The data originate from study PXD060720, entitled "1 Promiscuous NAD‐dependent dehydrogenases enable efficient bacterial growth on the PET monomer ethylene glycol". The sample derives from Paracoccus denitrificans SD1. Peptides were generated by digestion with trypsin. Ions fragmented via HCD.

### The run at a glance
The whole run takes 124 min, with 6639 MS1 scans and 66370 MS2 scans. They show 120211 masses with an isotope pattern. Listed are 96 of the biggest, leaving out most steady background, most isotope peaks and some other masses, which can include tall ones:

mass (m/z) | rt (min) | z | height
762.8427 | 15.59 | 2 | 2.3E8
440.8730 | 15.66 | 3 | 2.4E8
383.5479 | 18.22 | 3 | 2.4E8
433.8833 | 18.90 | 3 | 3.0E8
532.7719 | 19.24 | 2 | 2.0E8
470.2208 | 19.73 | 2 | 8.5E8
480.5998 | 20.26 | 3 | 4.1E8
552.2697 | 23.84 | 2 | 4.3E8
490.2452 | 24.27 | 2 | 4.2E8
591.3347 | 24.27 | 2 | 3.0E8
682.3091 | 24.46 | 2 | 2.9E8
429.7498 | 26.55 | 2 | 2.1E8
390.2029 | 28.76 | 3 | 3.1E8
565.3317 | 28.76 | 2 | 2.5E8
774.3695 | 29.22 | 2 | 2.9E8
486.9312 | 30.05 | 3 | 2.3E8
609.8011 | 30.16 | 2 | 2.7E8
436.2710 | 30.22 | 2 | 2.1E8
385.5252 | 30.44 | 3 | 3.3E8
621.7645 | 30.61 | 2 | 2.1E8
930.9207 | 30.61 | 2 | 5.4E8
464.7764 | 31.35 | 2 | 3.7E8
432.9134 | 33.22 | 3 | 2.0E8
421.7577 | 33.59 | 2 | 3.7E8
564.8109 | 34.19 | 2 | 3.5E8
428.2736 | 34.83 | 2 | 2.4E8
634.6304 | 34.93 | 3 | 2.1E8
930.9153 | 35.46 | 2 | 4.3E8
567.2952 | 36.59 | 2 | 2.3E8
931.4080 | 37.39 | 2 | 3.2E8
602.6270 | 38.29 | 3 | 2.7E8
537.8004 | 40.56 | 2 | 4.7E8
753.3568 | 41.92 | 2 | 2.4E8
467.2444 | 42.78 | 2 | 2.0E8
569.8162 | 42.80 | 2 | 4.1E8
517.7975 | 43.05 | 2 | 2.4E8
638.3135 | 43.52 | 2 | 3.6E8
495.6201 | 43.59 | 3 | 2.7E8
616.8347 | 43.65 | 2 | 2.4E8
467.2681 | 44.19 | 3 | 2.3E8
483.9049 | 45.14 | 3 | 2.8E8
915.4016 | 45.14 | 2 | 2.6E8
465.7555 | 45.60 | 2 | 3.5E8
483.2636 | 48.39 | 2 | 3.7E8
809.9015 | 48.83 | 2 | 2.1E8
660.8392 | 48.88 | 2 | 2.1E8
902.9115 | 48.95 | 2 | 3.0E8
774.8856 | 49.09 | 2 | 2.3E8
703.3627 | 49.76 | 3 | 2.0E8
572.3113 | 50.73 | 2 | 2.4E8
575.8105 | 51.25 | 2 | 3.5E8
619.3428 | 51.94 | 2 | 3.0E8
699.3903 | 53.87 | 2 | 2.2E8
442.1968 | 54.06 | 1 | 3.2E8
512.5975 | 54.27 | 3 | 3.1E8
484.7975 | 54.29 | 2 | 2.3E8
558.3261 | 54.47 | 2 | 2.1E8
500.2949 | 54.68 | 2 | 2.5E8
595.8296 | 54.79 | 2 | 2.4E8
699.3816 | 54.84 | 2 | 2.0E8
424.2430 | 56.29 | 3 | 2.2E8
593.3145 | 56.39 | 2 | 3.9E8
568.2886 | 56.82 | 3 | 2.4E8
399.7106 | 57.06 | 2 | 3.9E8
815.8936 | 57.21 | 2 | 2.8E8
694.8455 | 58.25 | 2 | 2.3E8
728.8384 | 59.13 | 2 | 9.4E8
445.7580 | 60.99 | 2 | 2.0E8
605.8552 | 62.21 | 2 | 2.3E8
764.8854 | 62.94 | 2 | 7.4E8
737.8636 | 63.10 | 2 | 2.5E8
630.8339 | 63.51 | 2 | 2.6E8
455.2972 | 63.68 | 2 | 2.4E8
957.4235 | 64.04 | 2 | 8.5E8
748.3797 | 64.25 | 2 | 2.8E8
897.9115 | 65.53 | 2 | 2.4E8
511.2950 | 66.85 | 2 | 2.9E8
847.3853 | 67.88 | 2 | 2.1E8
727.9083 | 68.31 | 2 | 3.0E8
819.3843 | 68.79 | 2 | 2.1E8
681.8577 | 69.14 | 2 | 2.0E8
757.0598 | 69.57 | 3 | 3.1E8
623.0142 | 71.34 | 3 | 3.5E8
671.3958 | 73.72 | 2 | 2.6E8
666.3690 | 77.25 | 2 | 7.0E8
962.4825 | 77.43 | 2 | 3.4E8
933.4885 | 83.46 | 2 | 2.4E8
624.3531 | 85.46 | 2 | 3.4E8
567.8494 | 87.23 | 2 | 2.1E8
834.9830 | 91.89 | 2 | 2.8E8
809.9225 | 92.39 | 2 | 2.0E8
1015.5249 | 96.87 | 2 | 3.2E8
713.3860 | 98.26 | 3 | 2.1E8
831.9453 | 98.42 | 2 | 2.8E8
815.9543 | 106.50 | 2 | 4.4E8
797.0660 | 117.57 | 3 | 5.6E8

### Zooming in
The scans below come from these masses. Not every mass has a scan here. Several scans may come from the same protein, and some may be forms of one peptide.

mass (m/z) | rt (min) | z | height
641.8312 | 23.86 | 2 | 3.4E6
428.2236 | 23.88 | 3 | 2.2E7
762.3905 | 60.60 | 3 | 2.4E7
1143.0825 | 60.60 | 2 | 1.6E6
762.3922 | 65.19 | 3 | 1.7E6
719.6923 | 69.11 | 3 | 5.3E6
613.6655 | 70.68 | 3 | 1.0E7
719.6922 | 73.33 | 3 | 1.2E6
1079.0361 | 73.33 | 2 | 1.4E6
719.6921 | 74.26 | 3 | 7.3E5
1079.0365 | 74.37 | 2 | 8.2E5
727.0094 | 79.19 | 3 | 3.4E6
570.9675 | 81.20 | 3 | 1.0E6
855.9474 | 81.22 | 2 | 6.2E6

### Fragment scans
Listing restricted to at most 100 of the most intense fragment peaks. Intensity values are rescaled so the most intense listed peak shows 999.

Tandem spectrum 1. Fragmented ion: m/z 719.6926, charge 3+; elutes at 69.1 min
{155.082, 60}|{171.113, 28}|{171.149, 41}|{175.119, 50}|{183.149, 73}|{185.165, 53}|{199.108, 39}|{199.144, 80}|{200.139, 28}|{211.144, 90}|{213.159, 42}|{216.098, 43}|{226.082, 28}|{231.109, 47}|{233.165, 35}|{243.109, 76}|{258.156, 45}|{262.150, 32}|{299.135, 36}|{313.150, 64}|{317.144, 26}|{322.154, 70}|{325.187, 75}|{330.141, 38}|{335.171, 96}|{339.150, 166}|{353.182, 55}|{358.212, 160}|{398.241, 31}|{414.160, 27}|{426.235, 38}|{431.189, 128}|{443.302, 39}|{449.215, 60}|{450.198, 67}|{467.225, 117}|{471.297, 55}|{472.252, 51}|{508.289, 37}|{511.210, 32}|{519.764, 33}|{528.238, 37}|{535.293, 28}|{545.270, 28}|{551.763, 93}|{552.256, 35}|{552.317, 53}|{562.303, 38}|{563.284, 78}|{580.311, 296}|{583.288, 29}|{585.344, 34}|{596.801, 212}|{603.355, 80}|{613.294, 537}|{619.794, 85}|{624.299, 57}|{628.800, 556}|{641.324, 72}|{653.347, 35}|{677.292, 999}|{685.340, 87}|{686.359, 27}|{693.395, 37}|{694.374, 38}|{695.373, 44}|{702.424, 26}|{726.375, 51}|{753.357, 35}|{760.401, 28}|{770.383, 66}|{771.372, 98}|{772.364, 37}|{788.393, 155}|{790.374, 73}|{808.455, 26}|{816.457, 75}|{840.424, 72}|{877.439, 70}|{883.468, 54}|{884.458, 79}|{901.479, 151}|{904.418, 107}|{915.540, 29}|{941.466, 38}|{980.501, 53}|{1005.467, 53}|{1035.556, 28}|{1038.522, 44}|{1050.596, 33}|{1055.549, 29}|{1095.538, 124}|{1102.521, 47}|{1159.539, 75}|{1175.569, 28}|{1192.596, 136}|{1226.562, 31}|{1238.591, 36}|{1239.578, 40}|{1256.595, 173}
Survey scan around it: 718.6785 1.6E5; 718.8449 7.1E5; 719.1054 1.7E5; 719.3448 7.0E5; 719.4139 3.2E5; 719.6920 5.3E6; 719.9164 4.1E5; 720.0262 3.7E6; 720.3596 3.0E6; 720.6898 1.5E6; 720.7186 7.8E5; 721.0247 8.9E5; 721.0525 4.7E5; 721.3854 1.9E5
Call: TSQNPIFIPGPTNIPEEM(+15.99)R
ID confidence: very high, 99%
From: L-aspartate--glyoxylate aminotransferase (bhcA, A1B8Z3)
Labelled peaks: 175.119 = y1 | 322.154 = y2 | 677.292 = y5 | 339.150 = y5++ | 790.374 = y6 | 904.418 = y7 | 1005.467 = y8 | 1102.521 = y9 | 551.763 = y9++ | 1159.539 = y10 | 1256.595 = y11 | 628.800 = y11++ | 685.340 = y12++ | 317.144 = b3 | 431.189 = b4 | 528.238 = b5 | 641.324 = b6 | 788.393 = b7 | 901.479 = b8 | 1055.549 = b10 | 258.156 = y2-CH4SO | 613.294 = y5-CH4SO | 330.141 = y5-H2O++ | 726.375 = y6-CH4SO | 772.364 = y6-H2O | 840.424 = y7-CH4SO | 941.466 = y8-CH4SO | 519.764 = y9-CH4SO++ | 1095.538 = y10-CH4SO | 1192.596 = y11-CH4SO | 1238.591 = y11-H2O | 1239.578 = y11-NH3 | 596.801 = y11-CH4SO++ | 619.794 = y11-H2O++ | 653.347 = y12-CH4SO++ | 299.135 = b3-H2O | 414.160 = b4-NH3 | 511.210 = b5-NH3 | 624.299 = b6-NH3 | 770.383 = b7-H2O | 771.372 = b7-NH3 | 883.468 = b8-H2O | 884.458 = b8-NH3 | 1038.522 = b10-NH3 | 760.401 = a7 | 155.082 = PG internal | 171.113 = PT-CO internal | 183.149 = PI-CO internal | 199.108 = PT internal | 211.144 = PI internal | 216.098 = SQ internal | 243.109 = QN internal | 313.150 = PTN internal | 325.187 = NPI internal | 353.182 = PGPT internal | 358.212 = PIF internal | 426.235 = PTNI internal | 467.225 = PGPTN internal | 471.297 = PIFI internal | 472.252 = NPIF internal | 580.311 = PGPTNI internal

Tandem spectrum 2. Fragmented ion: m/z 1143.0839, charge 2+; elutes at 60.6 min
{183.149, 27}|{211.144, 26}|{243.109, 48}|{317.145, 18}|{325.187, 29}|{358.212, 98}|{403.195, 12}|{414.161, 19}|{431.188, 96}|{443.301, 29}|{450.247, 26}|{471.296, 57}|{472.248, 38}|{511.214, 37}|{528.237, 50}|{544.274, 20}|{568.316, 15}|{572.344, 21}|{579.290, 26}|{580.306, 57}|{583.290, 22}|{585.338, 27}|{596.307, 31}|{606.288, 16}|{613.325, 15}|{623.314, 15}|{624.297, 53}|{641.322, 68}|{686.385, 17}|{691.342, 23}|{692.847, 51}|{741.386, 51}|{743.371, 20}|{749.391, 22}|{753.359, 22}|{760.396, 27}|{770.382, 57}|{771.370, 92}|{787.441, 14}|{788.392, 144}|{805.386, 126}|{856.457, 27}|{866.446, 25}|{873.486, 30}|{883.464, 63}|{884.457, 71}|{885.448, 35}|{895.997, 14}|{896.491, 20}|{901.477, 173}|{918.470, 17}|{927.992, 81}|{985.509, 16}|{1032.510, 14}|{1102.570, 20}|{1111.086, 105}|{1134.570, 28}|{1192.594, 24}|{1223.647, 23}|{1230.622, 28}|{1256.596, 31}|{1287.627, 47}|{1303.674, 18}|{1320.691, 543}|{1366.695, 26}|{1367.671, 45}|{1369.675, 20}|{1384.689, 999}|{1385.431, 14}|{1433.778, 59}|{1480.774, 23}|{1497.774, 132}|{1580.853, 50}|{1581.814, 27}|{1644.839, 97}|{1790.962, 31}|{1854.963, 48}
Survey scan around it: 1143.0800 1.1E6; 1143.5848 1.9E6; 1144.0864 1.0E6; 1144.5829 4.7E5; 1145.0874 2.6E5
Compared with scan 1, this peptide measures about 128.10 Da heavier. The peaks in common include that scan's b3, b4, b5, b6, b7 and b8. Moved by the same mass: that scan's y2 to 450.247 (y3 here), y5 to 805.386 (y6 here), y6 to 918.470 (y7 here), y7 to 1032.510 (y8 here), y9 to 1230.622 (y10 here).
Call: TSQNPIFIPGPTNIPEEM(+15.99)RK
ID confidence: very high, 99%
From: L-aspartate--glyoxylate aminotransferase (bhcA, A1B8Z3)
Labelled peaks: 450.247 = y3 | 579.290 = y4 | 805.386 = y6 | 918.470 = y7 | 1032.510 = y8 | 1230.622 = y10 | 1287.627 = y11 | 1384.689 = y12 | 692.847 = y12++ | 1497.774 = y13 | 749.391 = y13++ | 1644.839 = y14 | 1854.963 = y16 | 927.992 = y16++ | 317.145 = b3 | 431.188 = b4 | 528.237 = b5 | 641.322 = b6 | 788.392 = b7 | 901.477 = b8 | 1480.774 = b14 | 741.386 = y6-CH4SO | 1320.691 = y12-CH4SO | 1433.778 = y13-CH4SO | 895.997 = y16-CH4SO++ | 414.161 = b4-NH3 | 511.214 = b5-NH3 | 623.314 = b6-H2O | 624.297 = b6-NH3 | 770.382 = b7-H2O | 771.370 = b7-NH3 | 883.464 = b8-H2O | 884.457 = b8-NH3 | 403.195 = a4 | 613.325 = a6 | 760.396 = a7 | 873.486 = a8 | 1111.086 = precursor-CH4SO++ | 1134.570 = precursor-NH3++ | 183.149 = PI-CO internal | 211.144 = PI internal | 243.109 = QN internal | 325.187 = NPI internal | 358.212 = PIF internal | 471.296 = PIFI internal | 580.306 = PGPTNI internal | 896.491 = y16-CH4SO++ M+1

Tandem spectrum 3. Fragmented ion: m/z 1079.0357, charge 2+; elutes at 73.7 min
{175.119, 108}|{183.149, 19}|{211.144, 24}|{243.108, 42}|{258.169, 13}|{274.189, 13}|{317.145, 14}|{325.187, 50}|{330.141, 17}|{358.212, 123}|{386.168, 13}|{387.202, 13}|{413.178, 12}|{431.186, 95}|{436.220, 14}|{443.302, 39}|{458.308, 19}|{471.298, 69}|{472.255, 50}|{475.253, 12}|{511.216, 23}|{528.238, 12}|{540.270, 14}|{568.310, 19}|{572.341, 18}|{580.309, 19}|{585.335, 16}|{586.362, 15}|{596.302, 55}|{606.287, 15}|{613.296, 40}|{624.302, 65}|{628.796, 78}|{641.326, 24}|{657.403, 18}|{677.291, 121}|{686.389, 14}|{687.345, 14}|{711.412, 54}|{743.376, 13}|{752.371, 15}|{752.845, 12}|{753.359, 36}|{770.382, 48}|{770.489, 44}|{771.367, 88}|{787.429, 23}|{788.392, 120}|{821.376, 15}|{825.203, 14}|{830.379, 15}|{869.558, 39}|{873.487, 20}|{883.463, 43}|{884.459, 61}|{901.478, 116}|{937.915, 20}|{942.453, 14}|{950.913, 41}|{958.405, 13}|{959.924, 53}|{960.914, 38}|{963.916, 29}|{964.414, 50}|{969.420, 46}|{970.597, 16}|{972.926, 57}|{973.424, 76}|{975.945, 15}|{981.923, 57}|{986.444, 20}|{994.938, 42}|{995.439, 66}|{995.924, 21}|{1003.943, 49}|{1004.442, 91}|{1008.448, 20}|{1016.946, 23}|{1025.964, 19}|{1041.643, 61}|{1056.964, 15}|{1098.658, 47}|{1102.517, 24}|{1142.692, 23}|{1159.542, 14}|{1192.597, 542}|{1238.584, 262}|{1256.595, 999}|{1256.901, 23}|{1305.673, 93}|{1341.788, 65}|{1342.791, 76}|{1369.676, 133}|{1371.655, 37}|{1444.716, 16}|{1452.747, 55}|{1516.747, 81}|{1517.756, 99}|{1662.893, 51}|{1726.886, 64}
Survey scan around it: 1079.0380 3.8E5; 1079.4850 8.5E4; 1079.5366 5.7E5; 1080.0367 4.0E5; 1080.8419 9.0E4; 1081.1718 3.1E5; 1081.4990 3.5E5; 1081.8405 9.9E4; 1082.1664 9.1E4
The same neutral mass as scan 1, at another charge, but 5 min later. The peaks in common include that scan's b7, b8, y1, y5, y9, y10, y11 and y11++.
Call: TSQNPIFIPGPTNIPEEM(+15.99)R
ID confidence: very high, 99%
From: L-aspartate--glyoxylate aminotransferase (bhcA, A1B8Z3)
Labelled peaks: 175.119 = y1 | 677.291 = y5 | 1102.517 = y9 | 1159.542 = y10 | 1256.595 = y11 | 628.796 = y11++ | 1369.676 = y12 | 1516.747 = y13 | 1726.886 = y15 | 317.145 = b3 | 431.186 = b4 | 528.238 = b5 | 641.326 = b6 | 788.392 = b7 | 901.478 = b8 | 613.296 = y5-CH4SO | 1192.597 = y11-CH4SO | 1238.584 = y11-H2O | 1305.673 = y12-CH4SO | 1452.747 = y13-CH4SO | 1662.893 = y15-CH4SO | 413.178 = b4-H2O | 511.216 = b5-NH3 | 624.302 = b6-NH3 | 770.382 = b7-H2O | 771.367 = b7-NH3 | 883.463 = b8-H2O | 884.459 = b8-NH3 | 873.487 = a8 | 183.149 = PI-CO internal | 211.144 = PI internal | 243.108 = QN internal | 325.187 = NPI internal | 330.141 = SQN internal | 358.212 = PIF internal | 471.298 = PIFI internal | 472.255 = NPIF internal | 580.309 = PGPTNI internal | 1517.756 = y13 M+1

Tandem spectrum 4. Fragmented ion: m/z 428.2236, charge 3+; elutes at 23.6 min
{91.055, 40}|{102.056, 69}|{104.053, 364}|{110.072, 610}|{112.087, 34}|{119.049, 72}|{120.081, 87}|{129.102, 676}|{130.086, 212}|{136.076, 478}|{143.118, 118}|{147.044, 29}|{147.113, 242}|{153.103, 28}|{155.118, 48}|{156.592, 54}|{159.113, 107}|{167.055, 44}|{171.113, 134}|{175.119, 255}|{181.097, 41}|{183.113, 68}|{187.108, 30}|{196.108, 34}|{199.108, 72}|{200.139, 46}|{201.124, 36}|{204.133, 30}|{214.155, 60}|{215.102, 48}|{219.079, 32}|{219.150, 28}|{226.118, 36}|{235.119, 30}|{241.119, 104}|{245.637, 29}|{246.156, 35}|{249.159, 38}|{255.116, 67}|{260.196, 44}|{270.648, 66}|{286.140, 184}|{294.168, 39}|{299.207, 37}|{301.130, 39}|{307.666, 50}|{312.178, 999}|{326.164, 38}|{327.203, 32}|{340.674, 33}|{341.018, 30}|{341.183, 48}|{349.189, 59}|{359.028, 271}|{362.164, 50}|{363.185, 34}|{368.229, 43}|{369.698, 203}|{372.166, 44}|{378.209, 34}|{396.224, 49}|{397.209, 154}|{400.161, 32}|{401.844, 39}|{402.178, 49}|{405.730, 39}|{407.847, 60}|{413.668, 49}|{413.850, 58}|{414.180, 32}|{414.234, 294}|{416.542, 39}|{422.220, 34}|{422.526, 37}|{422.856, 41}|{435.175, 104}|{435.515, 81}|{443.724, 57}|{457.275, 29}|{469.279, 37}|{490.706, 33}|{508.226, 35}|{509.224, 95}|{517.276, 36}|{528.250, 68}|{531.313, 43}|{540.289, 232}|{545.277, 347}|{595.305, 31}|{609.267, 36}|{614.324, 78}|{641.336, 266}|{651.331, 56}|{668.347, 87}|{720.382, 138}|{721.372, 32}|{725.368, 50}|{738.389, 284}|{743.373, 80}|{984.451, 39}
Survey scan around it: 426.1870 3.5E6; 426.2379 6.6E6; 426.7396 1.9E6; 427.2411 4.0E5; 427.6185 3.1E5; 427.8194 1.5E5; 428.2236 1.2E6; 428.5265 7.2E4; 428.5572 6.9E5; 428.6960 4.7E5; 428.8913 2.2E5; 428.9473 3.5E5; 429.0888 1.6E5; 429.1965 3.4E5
Call: KAVDMPTIDHR
ID confidence: very high, 99%
From: L-aspartate--glyoxylate aminotransferase (bhcA, A1B8Z3)
Labelled peaks: 175.119 = y1 | 312.178 = y2 | 156.592 = y2++ | 540.289 = y4 | 270.648 = y4++ | 641.336 = y5 | 738.389 = y6 | 369.698 = y6++ | 984.451 = y8 | 200.139 = b2 | 299.207 = b3 | 414.234 = b4 | 545.277 = b5 | 743.373 = b7 | 294.168 = y2-H2O | 720.382 = y6-H2O | 183.113 = b2-NH3 | 396.224 = b4-H2O | 397.209 = b4-NH3 | 199.108 = b4-NH3++ | 528.250 = b5-NH3 | 725.368 = b7-H2O | 363.185 = b7-H2O++ | 517.276 = a5 | 422.220 = precursor-H2O+++ | 143.118 = AV-CO internal | 171.113 = AV internal | 187.108 = VD-CO internal | 215.102 = VD internal | 286.140 = AVD internal | 104.053 = imm. M | 110.072 = imm. H | 112.087 = imm. R-NH3

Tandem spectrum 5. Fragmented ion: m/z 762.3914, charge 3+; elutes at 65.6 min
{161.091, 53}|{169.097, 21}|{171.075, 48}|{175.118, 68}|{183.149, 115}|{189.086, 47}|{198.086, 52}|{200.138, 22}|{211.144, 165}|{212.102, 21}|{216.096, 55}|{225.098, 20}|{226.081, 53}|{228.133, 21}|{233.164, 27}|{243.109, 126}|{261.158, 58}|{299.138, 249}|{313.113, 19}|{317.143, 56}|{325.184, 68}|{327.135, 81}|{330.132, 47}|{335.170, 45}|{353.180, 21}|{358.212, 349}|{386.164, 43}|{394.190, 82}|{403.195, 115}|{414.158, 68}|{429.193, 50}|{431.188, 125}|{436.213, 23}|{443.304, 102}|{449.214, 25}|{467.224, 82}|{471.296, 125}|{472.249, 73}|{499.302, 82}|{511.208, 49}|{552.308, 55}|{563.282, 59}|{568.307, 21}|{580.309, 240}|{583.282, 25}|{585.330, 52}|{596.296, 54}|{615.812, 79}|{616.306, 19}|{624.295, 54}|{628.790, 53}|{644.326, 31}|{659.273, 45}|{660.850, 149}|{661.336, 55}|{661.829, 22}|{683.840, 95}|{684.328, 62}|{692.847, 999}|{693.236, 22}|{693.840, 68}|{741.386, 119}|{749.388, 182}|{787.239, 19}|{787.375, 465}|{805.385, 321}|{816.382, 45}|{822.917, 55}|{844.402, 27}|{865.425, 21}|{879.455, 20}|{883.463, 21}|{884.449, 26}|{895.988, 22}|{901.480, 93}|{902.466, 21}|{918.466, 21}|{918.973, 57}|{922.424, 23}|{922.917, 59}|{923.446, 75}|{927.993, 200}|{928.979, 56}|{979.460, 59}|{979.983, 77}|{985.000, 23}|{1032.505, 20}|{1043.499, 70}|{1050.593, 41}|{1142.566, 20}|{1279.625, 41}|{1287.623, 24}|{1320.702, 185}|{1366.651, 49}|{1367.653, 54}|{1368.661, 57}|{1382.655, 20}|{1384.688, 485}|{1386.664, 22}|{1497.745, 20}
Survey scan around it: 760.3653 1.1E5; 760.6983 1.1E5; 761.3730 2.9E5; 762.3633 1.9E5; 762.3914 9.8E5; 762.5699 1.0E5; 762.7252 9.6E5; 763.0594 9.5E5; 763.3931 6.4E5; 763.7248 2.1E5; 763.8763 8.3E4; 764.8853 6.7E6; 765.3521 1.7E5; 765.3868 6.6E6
Same neutral mass as scan 2, at another charge, but 5 min later. Shared peaks include scan 2's y7, y8, y11, y12, y12++, y13, y13++ and y16++.
Call: TSQNPIFIPGPTNIPEEM(+15.99)RK
ID confidence: very high, 99%
From: L-aspartate--glyoxylate aminotransferase (bhcA, A1B8Z3)
Labelled peaks: 805.385 = y6 | 403.195 = y6++ | 918.466 = y7 | 1032.505 = y8 | 615.812 = y10++ | 1287.623 = y11 | 644.326 = y11++ | 1384.688 = y12 | 692.847 = y12++ | 1497.745 = y13 | 749.388 = y13++ | 822.917 = y14++ | 879.455 = y15++ | 927.993 = y16++ | 985.000 = y17++ | 189.086 = b2 | 317.143 = b3 | 431.188 = b4 | 901.480 = b8 | 741.386 = y6-CH4SO | 787.375 = y6-H2O | 394.190 = y6-H2O++ | 1366.651 = y12-H2O | 1367.653 = y12-NH3 | 660.850 = y12-CH4SO++ | 683.840 = y12-H2O++ | 684.328 = y12-NH3++ | 895.988 = y16-CH4SO++ | 918.973 = y16-H2O++ | 171.075 = b2-H2O | 299.138 = b3-H2O | 414.158 = b4-NH3 | 511.208 = b5-NH3 | 624.295 = b6-NH3 | 883.463 = b8-H2O | 884.449 = b8-NH3 | 161.091 = a2 | 183.149 = PI-CO internal | 198.086 = SQ-H2O internal | 200.138 = NI-CO internal | 211.144 = PI internal | 212.102 = NP internal | 216.096 = SQ internal | 228.133 = NI internal | 233.164 = IF-CO internal | 243.109 = QN internal | 261.158 = IF internal | 325.184 = NPI internal | 353.180 = PGPT internal | 358.212 = PIF internal | 467.224 = PGPTN internal | 471.296 = PIFI internal | 472.249 = NPIF internal | 580.309 = PGPTNI internal | 659.273 = PEEM(+15.99)R internal | 1368.661 = y12-NH3 M+1

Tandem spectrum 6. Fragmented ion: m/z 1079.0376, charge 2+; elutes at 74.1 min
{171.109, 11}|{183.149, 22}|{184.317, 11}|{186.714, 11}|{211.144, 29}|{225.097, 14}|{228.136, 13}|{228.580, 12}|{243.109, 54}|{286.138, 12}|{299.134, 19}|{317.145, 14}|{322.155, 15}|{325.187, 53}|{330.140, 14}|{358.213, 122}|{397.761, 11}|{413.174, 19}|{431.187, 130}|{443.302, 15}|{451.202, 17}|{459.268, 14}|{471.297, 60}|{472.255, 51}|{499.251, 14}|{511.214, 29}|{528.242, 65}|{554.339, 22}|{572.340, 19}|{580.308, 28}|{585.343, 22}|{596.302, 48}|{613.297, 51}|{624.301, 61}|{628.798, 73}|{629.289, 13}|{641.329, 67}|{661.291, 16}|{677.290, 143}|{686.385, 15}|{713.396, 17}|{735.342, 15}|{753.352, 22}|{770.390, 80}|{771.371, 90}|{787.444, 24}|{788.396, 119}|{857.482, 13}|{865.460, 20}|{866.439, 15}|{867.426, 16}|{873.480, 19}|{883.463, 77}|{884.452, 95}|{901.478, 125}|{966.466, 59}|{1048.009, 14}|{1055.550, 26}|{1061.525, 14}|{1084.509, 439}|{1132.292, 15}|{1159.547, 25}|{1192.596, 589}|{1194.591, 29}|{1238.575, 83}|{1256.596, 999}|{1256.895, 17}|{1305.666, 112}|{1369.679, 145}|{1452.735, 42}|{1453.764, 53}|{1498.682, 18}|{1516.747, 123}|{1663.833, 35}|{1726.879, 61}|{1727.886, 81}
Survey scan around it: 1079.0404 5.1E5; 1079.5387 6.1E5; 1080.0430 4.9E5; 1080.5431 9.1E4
Same precursor as scan 3 and at about the same time. The peaks in common include scan 3's b8, y5, y10, y11, y11++, y12, y13 and y15.
Call: TSQNPIFIPGPTNIPEEM(+15.99)R
ID confidence: very high, 99%
From: L-aspartate--glyoxylate aminotransferase (bhcA, A1B8Z3)
Labelled peaks: 322.155 = y2 | 451.202 = y3 | 677.290 = y5 | 1159.547 = y10 | 1256.596 = y11 | 628.798 = y11++ | 1369.679 = y12 | 1516.747 = y13 | 1726.879 = y15 | 317.145 = b3 | 431.187 = b4 | 528.242 = b5 | 641.329 = b6 | 788.396 = b7 | 901.478 = b8 | 1055.550 = b10 | 613.297 = y5-CH4SO | 1084.509 = y9-H2O | 1192.596 = y11-CH4SO | 1238.575 = y11-H2O | 299.134 = b3-H2O | 413.174 = b4-H2O | 511.214 = b5-NH3 | 624.301 = b6-NH3 | 770.390 = b7-H2O | 771.371 = b7-NH3 | 883.463 = b8-H2O | 884.452 = b8-NH3 | 873.480 = a8 | 183.149 = PI-CO internal | 211.144 = PI internal | 228.136 = NI internal | 243.109 = QN internal | 325.187 = NPI internal | 330.140 = SQN internal | 358.213 = PIF internal | 471.297 = PIFI internal | 472.255 = NPIF internal | 580.308 = PGPTNI internal | 1727.886 = y15 M+1

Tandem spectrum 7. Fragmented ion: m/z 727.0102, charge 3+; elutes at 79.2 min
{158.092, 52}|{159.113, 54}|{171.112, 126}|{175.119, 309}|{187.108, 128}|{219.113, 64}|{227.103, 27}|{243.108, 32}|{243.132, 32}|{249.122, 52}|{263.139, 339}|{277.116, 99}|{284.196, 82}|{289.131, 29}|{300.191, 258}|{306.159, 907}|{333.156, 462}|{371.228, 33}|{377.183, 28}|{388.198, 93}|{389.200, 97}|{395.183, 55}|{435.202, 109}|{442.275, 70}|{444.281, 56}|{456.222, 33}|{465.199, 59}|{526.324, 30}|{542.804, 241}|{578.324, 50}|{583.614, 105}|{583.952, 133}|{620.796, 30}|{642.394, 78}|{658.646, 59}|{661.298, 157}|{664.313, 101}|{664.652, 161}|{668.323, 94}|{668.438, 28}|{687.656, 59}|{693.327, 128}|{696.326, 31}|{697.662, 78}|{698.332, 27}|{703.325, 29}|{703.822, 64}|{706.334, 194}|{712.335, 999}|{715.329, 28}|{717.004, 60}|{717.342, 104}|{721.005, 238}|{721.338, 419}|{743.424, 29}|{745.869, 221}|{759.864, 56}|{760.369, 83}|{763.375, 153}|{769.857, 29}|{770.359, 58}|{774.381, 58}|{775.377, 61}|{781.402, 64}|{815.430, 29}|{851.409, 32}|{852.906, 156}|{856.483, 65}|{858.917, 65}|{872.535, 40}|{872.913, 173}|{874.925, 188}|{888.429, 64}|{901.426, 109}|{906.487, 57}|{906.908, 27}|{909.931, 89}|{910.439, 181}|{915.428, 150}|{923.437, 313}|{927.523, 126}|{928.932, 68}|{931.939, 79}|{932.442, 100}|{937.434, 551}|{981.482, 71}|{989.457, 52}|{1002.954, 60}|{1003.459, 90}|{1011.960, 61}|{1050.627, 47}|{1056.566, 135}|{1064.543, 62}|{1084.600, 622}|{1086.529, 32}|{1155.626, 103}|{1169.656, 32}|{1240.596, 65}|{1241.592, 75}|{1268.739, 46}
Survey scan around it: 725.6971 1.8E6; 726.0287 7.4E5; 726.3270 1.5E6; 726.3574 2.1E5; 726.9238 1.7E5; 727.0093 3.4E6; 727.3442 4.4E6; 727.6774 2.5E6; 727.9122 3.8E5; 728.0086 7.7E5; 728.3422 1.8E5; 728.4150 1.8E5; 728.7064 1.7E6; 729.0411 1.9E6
Call: unassigned

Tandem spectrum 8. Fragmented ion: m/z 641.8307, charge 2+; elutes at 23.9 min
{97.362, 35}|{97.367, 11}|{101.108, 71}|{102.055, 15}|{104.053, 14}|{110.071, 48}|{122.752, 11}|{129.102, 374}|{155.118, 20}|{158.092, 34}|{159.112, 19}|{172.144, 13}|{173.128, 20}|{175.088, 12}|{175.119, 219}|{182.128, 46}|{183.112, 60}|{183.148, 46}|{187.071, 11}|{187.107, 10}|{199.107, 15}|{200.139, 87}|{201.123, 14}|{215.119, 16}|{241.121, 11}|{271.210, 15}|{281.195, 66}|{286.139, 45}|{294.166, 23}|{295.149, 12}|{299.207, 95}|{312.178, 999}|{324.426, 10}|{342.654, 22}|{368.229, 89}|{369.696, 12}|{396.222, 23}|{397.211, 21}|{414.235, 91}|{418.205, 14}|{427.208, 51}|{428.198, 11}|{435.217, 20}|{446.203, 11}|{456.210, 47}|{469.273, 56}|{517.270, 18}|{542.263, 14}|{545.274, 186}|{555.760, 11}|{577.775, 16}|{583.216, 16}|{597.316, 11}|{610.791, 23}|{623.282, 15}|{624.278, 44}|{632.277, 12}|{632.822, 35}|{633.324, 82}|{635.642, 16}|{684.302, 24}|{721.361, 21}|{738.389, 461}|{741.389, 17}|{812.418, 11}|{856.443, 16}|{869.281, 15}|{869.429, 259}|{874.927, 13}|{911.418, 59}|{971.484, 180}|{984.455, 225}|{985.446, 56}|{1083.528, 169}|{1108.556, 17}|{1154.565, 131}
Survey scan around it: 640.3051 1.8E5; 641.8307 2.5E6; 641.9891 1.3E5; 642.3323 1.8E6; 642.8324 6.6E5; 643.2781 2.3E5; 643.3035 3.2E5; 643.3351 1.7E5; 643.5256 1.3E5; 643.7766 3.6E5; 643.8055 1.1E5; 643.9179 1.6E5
The same neutral mass as scan 4, in a different charge state and at about the same time. Shared peaks include scan 4's b3, b4, b5, y1, y2, y6, y6++ and y8.
Call: KAVDMPTIDHR
ID confidence: very high, 99%
From: L-aspartate--glyoxylate aminotransferase (bhcA, A1B8Z3)
Labelled peaks: 175.119 = y1 | 312.178 = y2 | 427.208 = y3 | 738.389 = y6 | 369.696 = y6++ | 869.429 = y7 | 435.217 = y7++ | 984.455 = y8 | 1083.528 = y9 | 542.263 = y9++ | 1154.565 = y10 | 200.139 = b2 | 299.207 = b3 | 414.235 = b4 | 545.274 = b5 | 971.484 = b9 | 158.092 = y1-NH3 | 294.166 = y2-H2O | 295.149 = y2-NH3 | 721.361 = y6-NH3 | 182.128 = b2-H2O | 183.112 = b2-NH3 | 281.195 = b3-H2O | 396.222 = b4-H2O | 397.211 = b4-NH3 | 101.108 = a1 | 172.144 = a2 | 271.210 = a3 | 632.822 = precursor-H2O++ | 633.324 = precursor-NH3++ | 199.107 = PT internal | 286.139 = AVD internal | 104.053 = imm. M | 110.071 = imm. H

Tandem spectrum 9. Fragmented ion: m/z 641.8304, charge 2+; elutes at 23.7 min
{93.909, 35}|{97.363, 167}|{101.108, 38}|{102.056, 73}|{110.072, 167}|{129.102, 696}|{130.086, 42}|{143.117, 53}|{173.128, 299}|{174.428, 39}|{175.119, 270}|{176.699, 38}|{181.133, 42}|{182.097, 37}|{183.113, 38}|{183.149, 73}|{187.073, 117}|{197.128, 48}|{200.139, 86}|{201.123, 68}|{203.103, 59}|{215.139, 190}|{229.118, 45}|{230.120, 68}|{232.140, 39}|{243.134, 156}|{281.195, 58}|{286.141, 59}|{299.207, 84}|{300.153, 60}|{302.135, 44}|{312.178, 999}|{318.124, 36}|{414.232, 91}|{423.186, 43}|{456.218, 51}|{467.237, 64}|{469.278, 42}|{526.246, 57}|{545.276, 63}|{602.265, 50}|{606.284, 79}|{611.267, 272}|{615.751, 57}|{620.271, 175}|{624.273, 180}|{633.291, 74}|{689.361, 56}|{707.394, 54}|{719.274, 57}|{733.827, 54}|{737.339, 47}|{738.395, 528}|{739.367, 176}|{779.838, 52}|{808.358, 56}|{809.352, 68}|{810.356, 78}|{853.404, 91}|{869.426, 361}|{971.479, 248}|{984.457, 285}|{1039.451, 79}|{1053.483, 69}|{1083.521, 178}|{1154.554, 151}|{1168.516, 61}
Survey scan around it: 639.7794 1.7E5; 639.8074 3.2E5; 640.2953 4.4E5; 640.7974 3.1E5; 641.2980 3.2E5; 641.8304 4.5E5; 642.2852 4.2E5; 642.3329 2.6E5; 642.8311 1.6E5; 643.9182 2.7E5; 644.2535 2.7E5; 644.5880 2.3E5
The same precursor as scan 8 and at about the same time. The peaks in common include scan 8's b9, y1, y2, y6, y7, y8, y9 and y10.
Call: KAVDMPTIDHR
ID confidence: very high, 99%
From: L-aspartate--glyoxylate aminotransferase (bhcA, A1B8Z3)
Labelled peaks: 175.119 = y1 | 312.178 = y2 | 738.395 = y6 | 869.426 = y7 | 984.457 = y8 | 1083.521 = y9 | 1154.554 = y10 | 200.139 = b2 | 299.207 = b3 | 414.232 = b4 | 545.276 = b5 | 971.479 = b9 | 183.113 = b2-NH3 | 281.195 = b3-H2O | 101.108 = a1 | 197.128 = TI-H2O internal | 201.123 = ID-CO internal | 215.139 = TI internal | 229.118 = ID internal | 286.141 = AVD internal | 110.072 = imm. H

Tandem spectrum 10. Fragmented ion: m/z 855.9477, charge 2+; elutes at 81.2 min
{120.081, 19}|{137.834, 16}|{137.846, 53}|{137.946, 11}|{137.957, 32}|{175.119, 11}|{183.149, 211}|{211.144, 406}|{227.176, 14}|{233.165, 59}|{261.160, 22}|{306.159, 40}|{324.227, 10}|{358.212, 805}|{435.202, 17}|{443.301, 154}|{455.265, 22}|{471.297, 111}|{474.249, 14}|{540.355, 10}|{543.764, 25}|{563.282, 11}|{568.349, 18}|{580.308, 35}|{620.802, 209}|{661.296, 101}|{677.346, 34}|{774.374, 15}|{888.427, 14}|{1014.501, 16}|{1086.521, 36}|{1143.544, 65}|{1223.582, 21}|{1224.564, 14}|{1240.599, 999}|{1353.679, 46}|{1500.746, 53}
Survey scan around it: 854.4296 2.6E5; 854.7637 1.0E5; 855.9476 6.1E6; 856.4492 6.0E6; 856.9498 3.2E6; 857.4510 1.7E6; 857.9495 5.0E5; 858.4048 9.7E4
Call: PIFIPGPTNIPEEMR
ID confidence: very high, 99%
From: L-aspartate--glyoxylate aminotransferase (bhcA, A1B8Z3)
Labelled peaks: 175.119 = y1 | 306.159 = y2 | 435.202 = y3 | 661.296 = y5 | 774.374 = y6 | 888.427 = y7 | 1086.521 = y9 | 543.764 = y9++ | 1143.544 = y10 | 1240.599 = y11 | 620.802 = y11++ | 1353.679 = y12 | 677.346 = y12++ | 1500.746 = y13 | 211.144 = b2 | 358.212 = b3 | 471.297 = b4 | 568.349 = b5 | 1223.582 = y11-NH3 | 183.149 = a2 | 443.301 = a4 | 540.355 = a5 | 233.165 = IF-CO internal | 261.160 = IF internal | 580.308 = PGPTNI internal | 120.081 = imm. F

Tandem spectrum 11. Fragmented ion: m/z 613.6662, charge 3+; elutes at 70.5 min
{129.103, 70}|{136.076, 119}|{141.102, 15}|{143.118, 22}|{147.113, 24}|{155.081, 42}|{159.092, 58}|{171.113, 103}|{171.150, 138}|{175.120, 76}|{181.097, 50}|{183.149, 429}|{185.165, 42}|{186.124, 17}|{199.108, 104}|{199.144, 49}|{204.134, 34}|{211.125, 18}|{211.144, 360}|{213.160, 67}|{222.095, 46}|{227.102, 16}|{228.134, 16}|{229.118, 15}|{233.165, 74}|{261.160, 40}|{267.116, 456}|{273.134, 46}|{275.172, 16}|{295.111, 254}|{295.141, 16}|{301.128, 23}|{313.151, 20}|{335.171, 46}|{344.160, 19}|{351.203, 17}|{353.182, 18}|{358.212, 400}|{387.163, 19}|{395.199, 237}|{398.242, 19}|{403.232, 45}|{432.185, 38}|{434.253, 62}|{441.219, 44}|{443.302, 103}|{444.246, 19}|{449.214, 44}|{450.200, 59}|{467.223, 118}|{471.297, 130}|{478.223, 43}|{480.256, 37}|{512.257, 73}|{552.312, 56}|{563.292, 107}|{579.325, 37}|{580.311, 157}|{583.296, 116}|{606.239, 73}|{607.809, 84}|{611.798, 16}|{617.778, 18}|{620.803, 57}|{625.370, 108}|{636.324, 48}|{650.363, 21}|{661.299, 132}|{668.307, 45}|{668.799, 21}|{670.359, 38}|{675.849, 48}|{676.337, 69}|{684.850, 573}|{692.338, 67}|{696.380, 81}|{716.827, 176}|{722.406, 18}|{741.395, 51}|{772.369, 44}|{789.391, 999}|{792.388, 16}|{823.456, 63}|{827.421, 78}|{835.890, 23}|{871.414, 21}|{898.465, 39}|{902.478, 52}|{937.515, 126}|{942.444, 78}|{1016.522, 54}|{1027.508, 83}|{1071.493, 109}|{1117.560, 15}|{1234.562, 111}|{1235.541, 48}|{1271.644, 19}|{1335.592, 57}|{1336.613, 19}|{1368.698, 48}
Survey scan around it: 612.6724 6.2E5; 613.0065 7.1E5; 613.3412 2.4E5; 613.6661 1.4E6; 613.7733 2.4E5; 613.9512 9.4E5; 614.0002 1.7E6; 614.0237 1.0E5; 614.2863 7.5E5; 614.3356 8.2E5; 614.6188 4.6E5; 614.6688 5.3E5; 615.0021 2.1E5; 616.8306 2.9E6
Relative to scan 10, the neutral mass is about 128.10 Da heavier. Recurring here: scan 10's b2, b3 and b4. Moved by the same mass: that scan's y2 to 434.253 (y3 here), y3 to 563.292 (y4 here), y5 to 789.391 (y6 here), y6 to 902.478 (y7 here), y7 to 1016.522 (y8 here).
Call: PIFIPGPTNIPEEMRK
ID confidence: very high, 99%
From: L-aspartate--glyoxylate aminotransferase (bhcA, A1B8Z3)
Labelled peaks: 147.113 = y1 | 434.253 = y3 | 563.292 = y4 | 692.338 = y5 | 789.391 = y6 | 395.199 = y6++ | 902.478 = y7 | 1016.522 = y8 | 1117.560 = y9 | 607.809 = y10++ | 1271.644 = y11 | 636.324 = y11++ | 1368.698 = y12 | 684.850 = y12++ | 741.395 = y13++ | 211.144 = b2 | 358.212 = b3 | 471.297 = b4 | 625.370 = b6 | 937.515 = b9 | 129.103 = y1-H2O | 772.369 = y6-NH3 | 675.849 = y12-H2O++ | 676.337 = y12-NH3++ | 183.149 = a2 | 443.302 = a4 | 155.081 = PG internal | 171.113 = PT-CO internal | 181.097 = PT-H2O internal | 199.108 = PT internal | 227.102 = PE internal | 228.134 = NI internal | 233.165 = IF-CO internal | 261.160 = IF internal | 295.141 = PTN-H2O internal | 313.151 = PTN internal | 353.182 = PGPT internal | 467.223 = PGPTN internal | 580.311 = PGPTNI internal

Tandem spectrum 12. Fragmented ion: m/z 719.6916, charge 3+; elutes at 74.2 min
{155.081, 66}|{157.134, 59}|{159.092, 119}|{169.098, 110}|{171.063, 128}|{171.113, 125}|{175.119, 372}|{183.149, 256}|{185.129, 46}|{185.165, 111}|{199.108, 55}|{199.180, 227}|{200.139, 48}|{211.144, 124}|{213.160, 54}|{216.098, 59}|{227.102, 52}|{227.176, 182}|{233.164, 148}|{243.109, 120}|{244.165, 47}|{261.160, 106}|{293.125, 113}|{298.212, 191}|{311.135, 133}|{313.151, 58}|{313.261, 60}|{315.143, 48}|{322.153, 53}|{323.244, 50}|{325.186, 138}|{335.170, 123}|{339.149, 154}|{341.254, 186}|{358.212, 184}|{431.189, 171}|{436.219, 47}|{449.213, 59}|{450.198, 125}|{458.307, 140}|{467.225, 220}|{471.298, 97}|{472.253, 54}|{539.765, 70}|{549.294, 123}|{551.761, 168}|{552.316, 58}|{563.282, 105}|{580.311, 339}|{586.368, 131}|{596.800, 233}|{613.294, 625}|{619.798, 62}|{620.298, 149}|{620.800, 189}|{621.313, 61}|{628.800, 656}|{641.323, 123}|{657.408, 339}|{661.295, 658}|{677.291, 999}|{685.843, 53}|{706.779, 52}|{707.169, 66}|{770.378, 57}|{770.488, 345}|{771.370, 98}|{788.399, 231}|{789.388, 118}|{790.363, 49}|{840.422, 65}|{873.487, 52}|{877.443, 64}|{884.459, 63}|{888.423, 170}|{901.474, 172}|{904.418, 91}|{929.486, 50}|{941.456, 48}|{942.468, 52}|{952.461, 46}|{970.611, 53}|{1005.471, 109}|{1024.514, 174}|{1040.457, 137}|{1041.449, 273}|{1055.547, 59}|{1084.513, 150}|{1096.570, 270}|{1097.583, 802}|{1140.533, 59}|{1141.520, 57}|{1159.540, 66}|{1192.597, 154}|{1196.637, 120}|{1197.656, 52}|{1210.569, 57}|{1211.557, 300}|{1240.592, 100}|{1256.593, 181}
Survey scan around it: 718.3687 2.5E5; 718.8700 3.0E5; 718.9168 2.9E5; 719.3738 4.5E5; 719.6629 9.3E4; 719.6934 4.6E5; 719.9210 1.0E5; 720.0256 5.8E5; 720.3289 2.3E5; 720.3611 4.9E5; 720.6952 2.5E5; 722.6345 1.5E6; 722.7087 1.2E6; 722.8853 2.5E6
The same precursor as scan 1, but 5 min later. Shared peaks include that scan's y5++, y6, y7, y8, y9++, y10, y11 and y11++.
Call: TSQNPIFIPGPTNIPEEM(+15.99)R
ID confidence: very high, 99%
From: L-aspartate--glyoxylate aminotransferase (bhcA, A1B8Z3)
Labelled peaks: 175.119 = y1 | 322.153 = y2 | 677.291 = y5 | 339.149 = y5++ | 790.363 = y6 | 904.418 = y7 | 1005.471 = y8 | 551.761 = y9++ | 1159.540 = y10 | 1256.593 = y11 | 628.800 = y11++ | 431.189 = b4 | 641.323 = b6 | 788.399 = b7 | 901.474 = b8 | 1055.547 = b10 | 613.294 = y5-CH4SO | 840.422 = y7-CH4SO | 1084.513 = y9-H2O | 1141.520 = y10-H2O | 1192.597 = y11-CH4SO | 596.800 = y11-CH4SO++ | 619.798 = y11-H2O++ | 770.378 = b7-H2O | 771.370 = b7-NH3 | 884.459 = b8-NH3 | 873.487 = a8 | 313.151 = PTN internal | 325.186 = NPI internal | 358.212 = PIF internal | 467.225 = PGPTN internal | 471.298 = PIFI internal | 472.253 = NPIF internal | 580.311 = PGPTNI internal

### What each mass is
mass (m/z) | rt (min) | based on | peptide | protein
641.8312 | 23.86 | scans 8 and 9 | KAVDMPTIDHR | bhcA
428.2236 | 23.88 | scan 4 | KAVDMPTIDHR | bhcA
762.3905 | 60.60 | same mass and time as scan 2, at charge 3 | TSQNPIFIPGPTNIPEEM(+15.99)RK | bhcA
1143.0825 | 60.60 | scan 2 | TSQNPIFIPGPTNIPEEM(+15.99)RK | bhcA
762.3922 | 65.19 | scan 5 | TSQNPIFIPGPTNIPEEM(+15.99)RK | bhcA
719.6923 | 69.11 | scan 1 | TSQNPIFIPGPTNIPEEM(+15.99)R | bhcA
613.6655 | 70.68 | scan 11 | PIFIPGPTNIPEEMRK | bhcA
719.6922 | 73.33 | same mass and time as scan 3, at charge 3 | TSQNPIFIPGPTNIPEEM(+15.99)R | bhcA
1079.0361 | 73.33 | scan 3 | TSQNPIFIPGPTNIPEEM(+15.99)R | bhcA
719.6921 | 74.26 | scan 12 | TSQNPIFIPGPTNIPEEM(+15.99)R | bhcA
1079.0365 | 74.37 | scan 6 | TSQNPIFIPGPTNIPEEM(+15.99)R | bhcA
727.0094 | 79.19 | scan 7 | no label | -
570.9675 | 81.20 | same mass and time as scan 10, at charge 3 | PIFIPGPTNIPEEMR | bhcA
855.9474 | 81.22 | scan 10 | PIFIPGPTNIPEEMR | bhcA

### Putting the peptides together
- Scans 1, 2, 3, 4, 5, 6, 8, 9, 10, 11 and 12: 5 peptides of L-aspartate--glyoxylate aminotransferase (bhcA, A1B8Z3). These scans cover residues 2-31 of its 396 residues.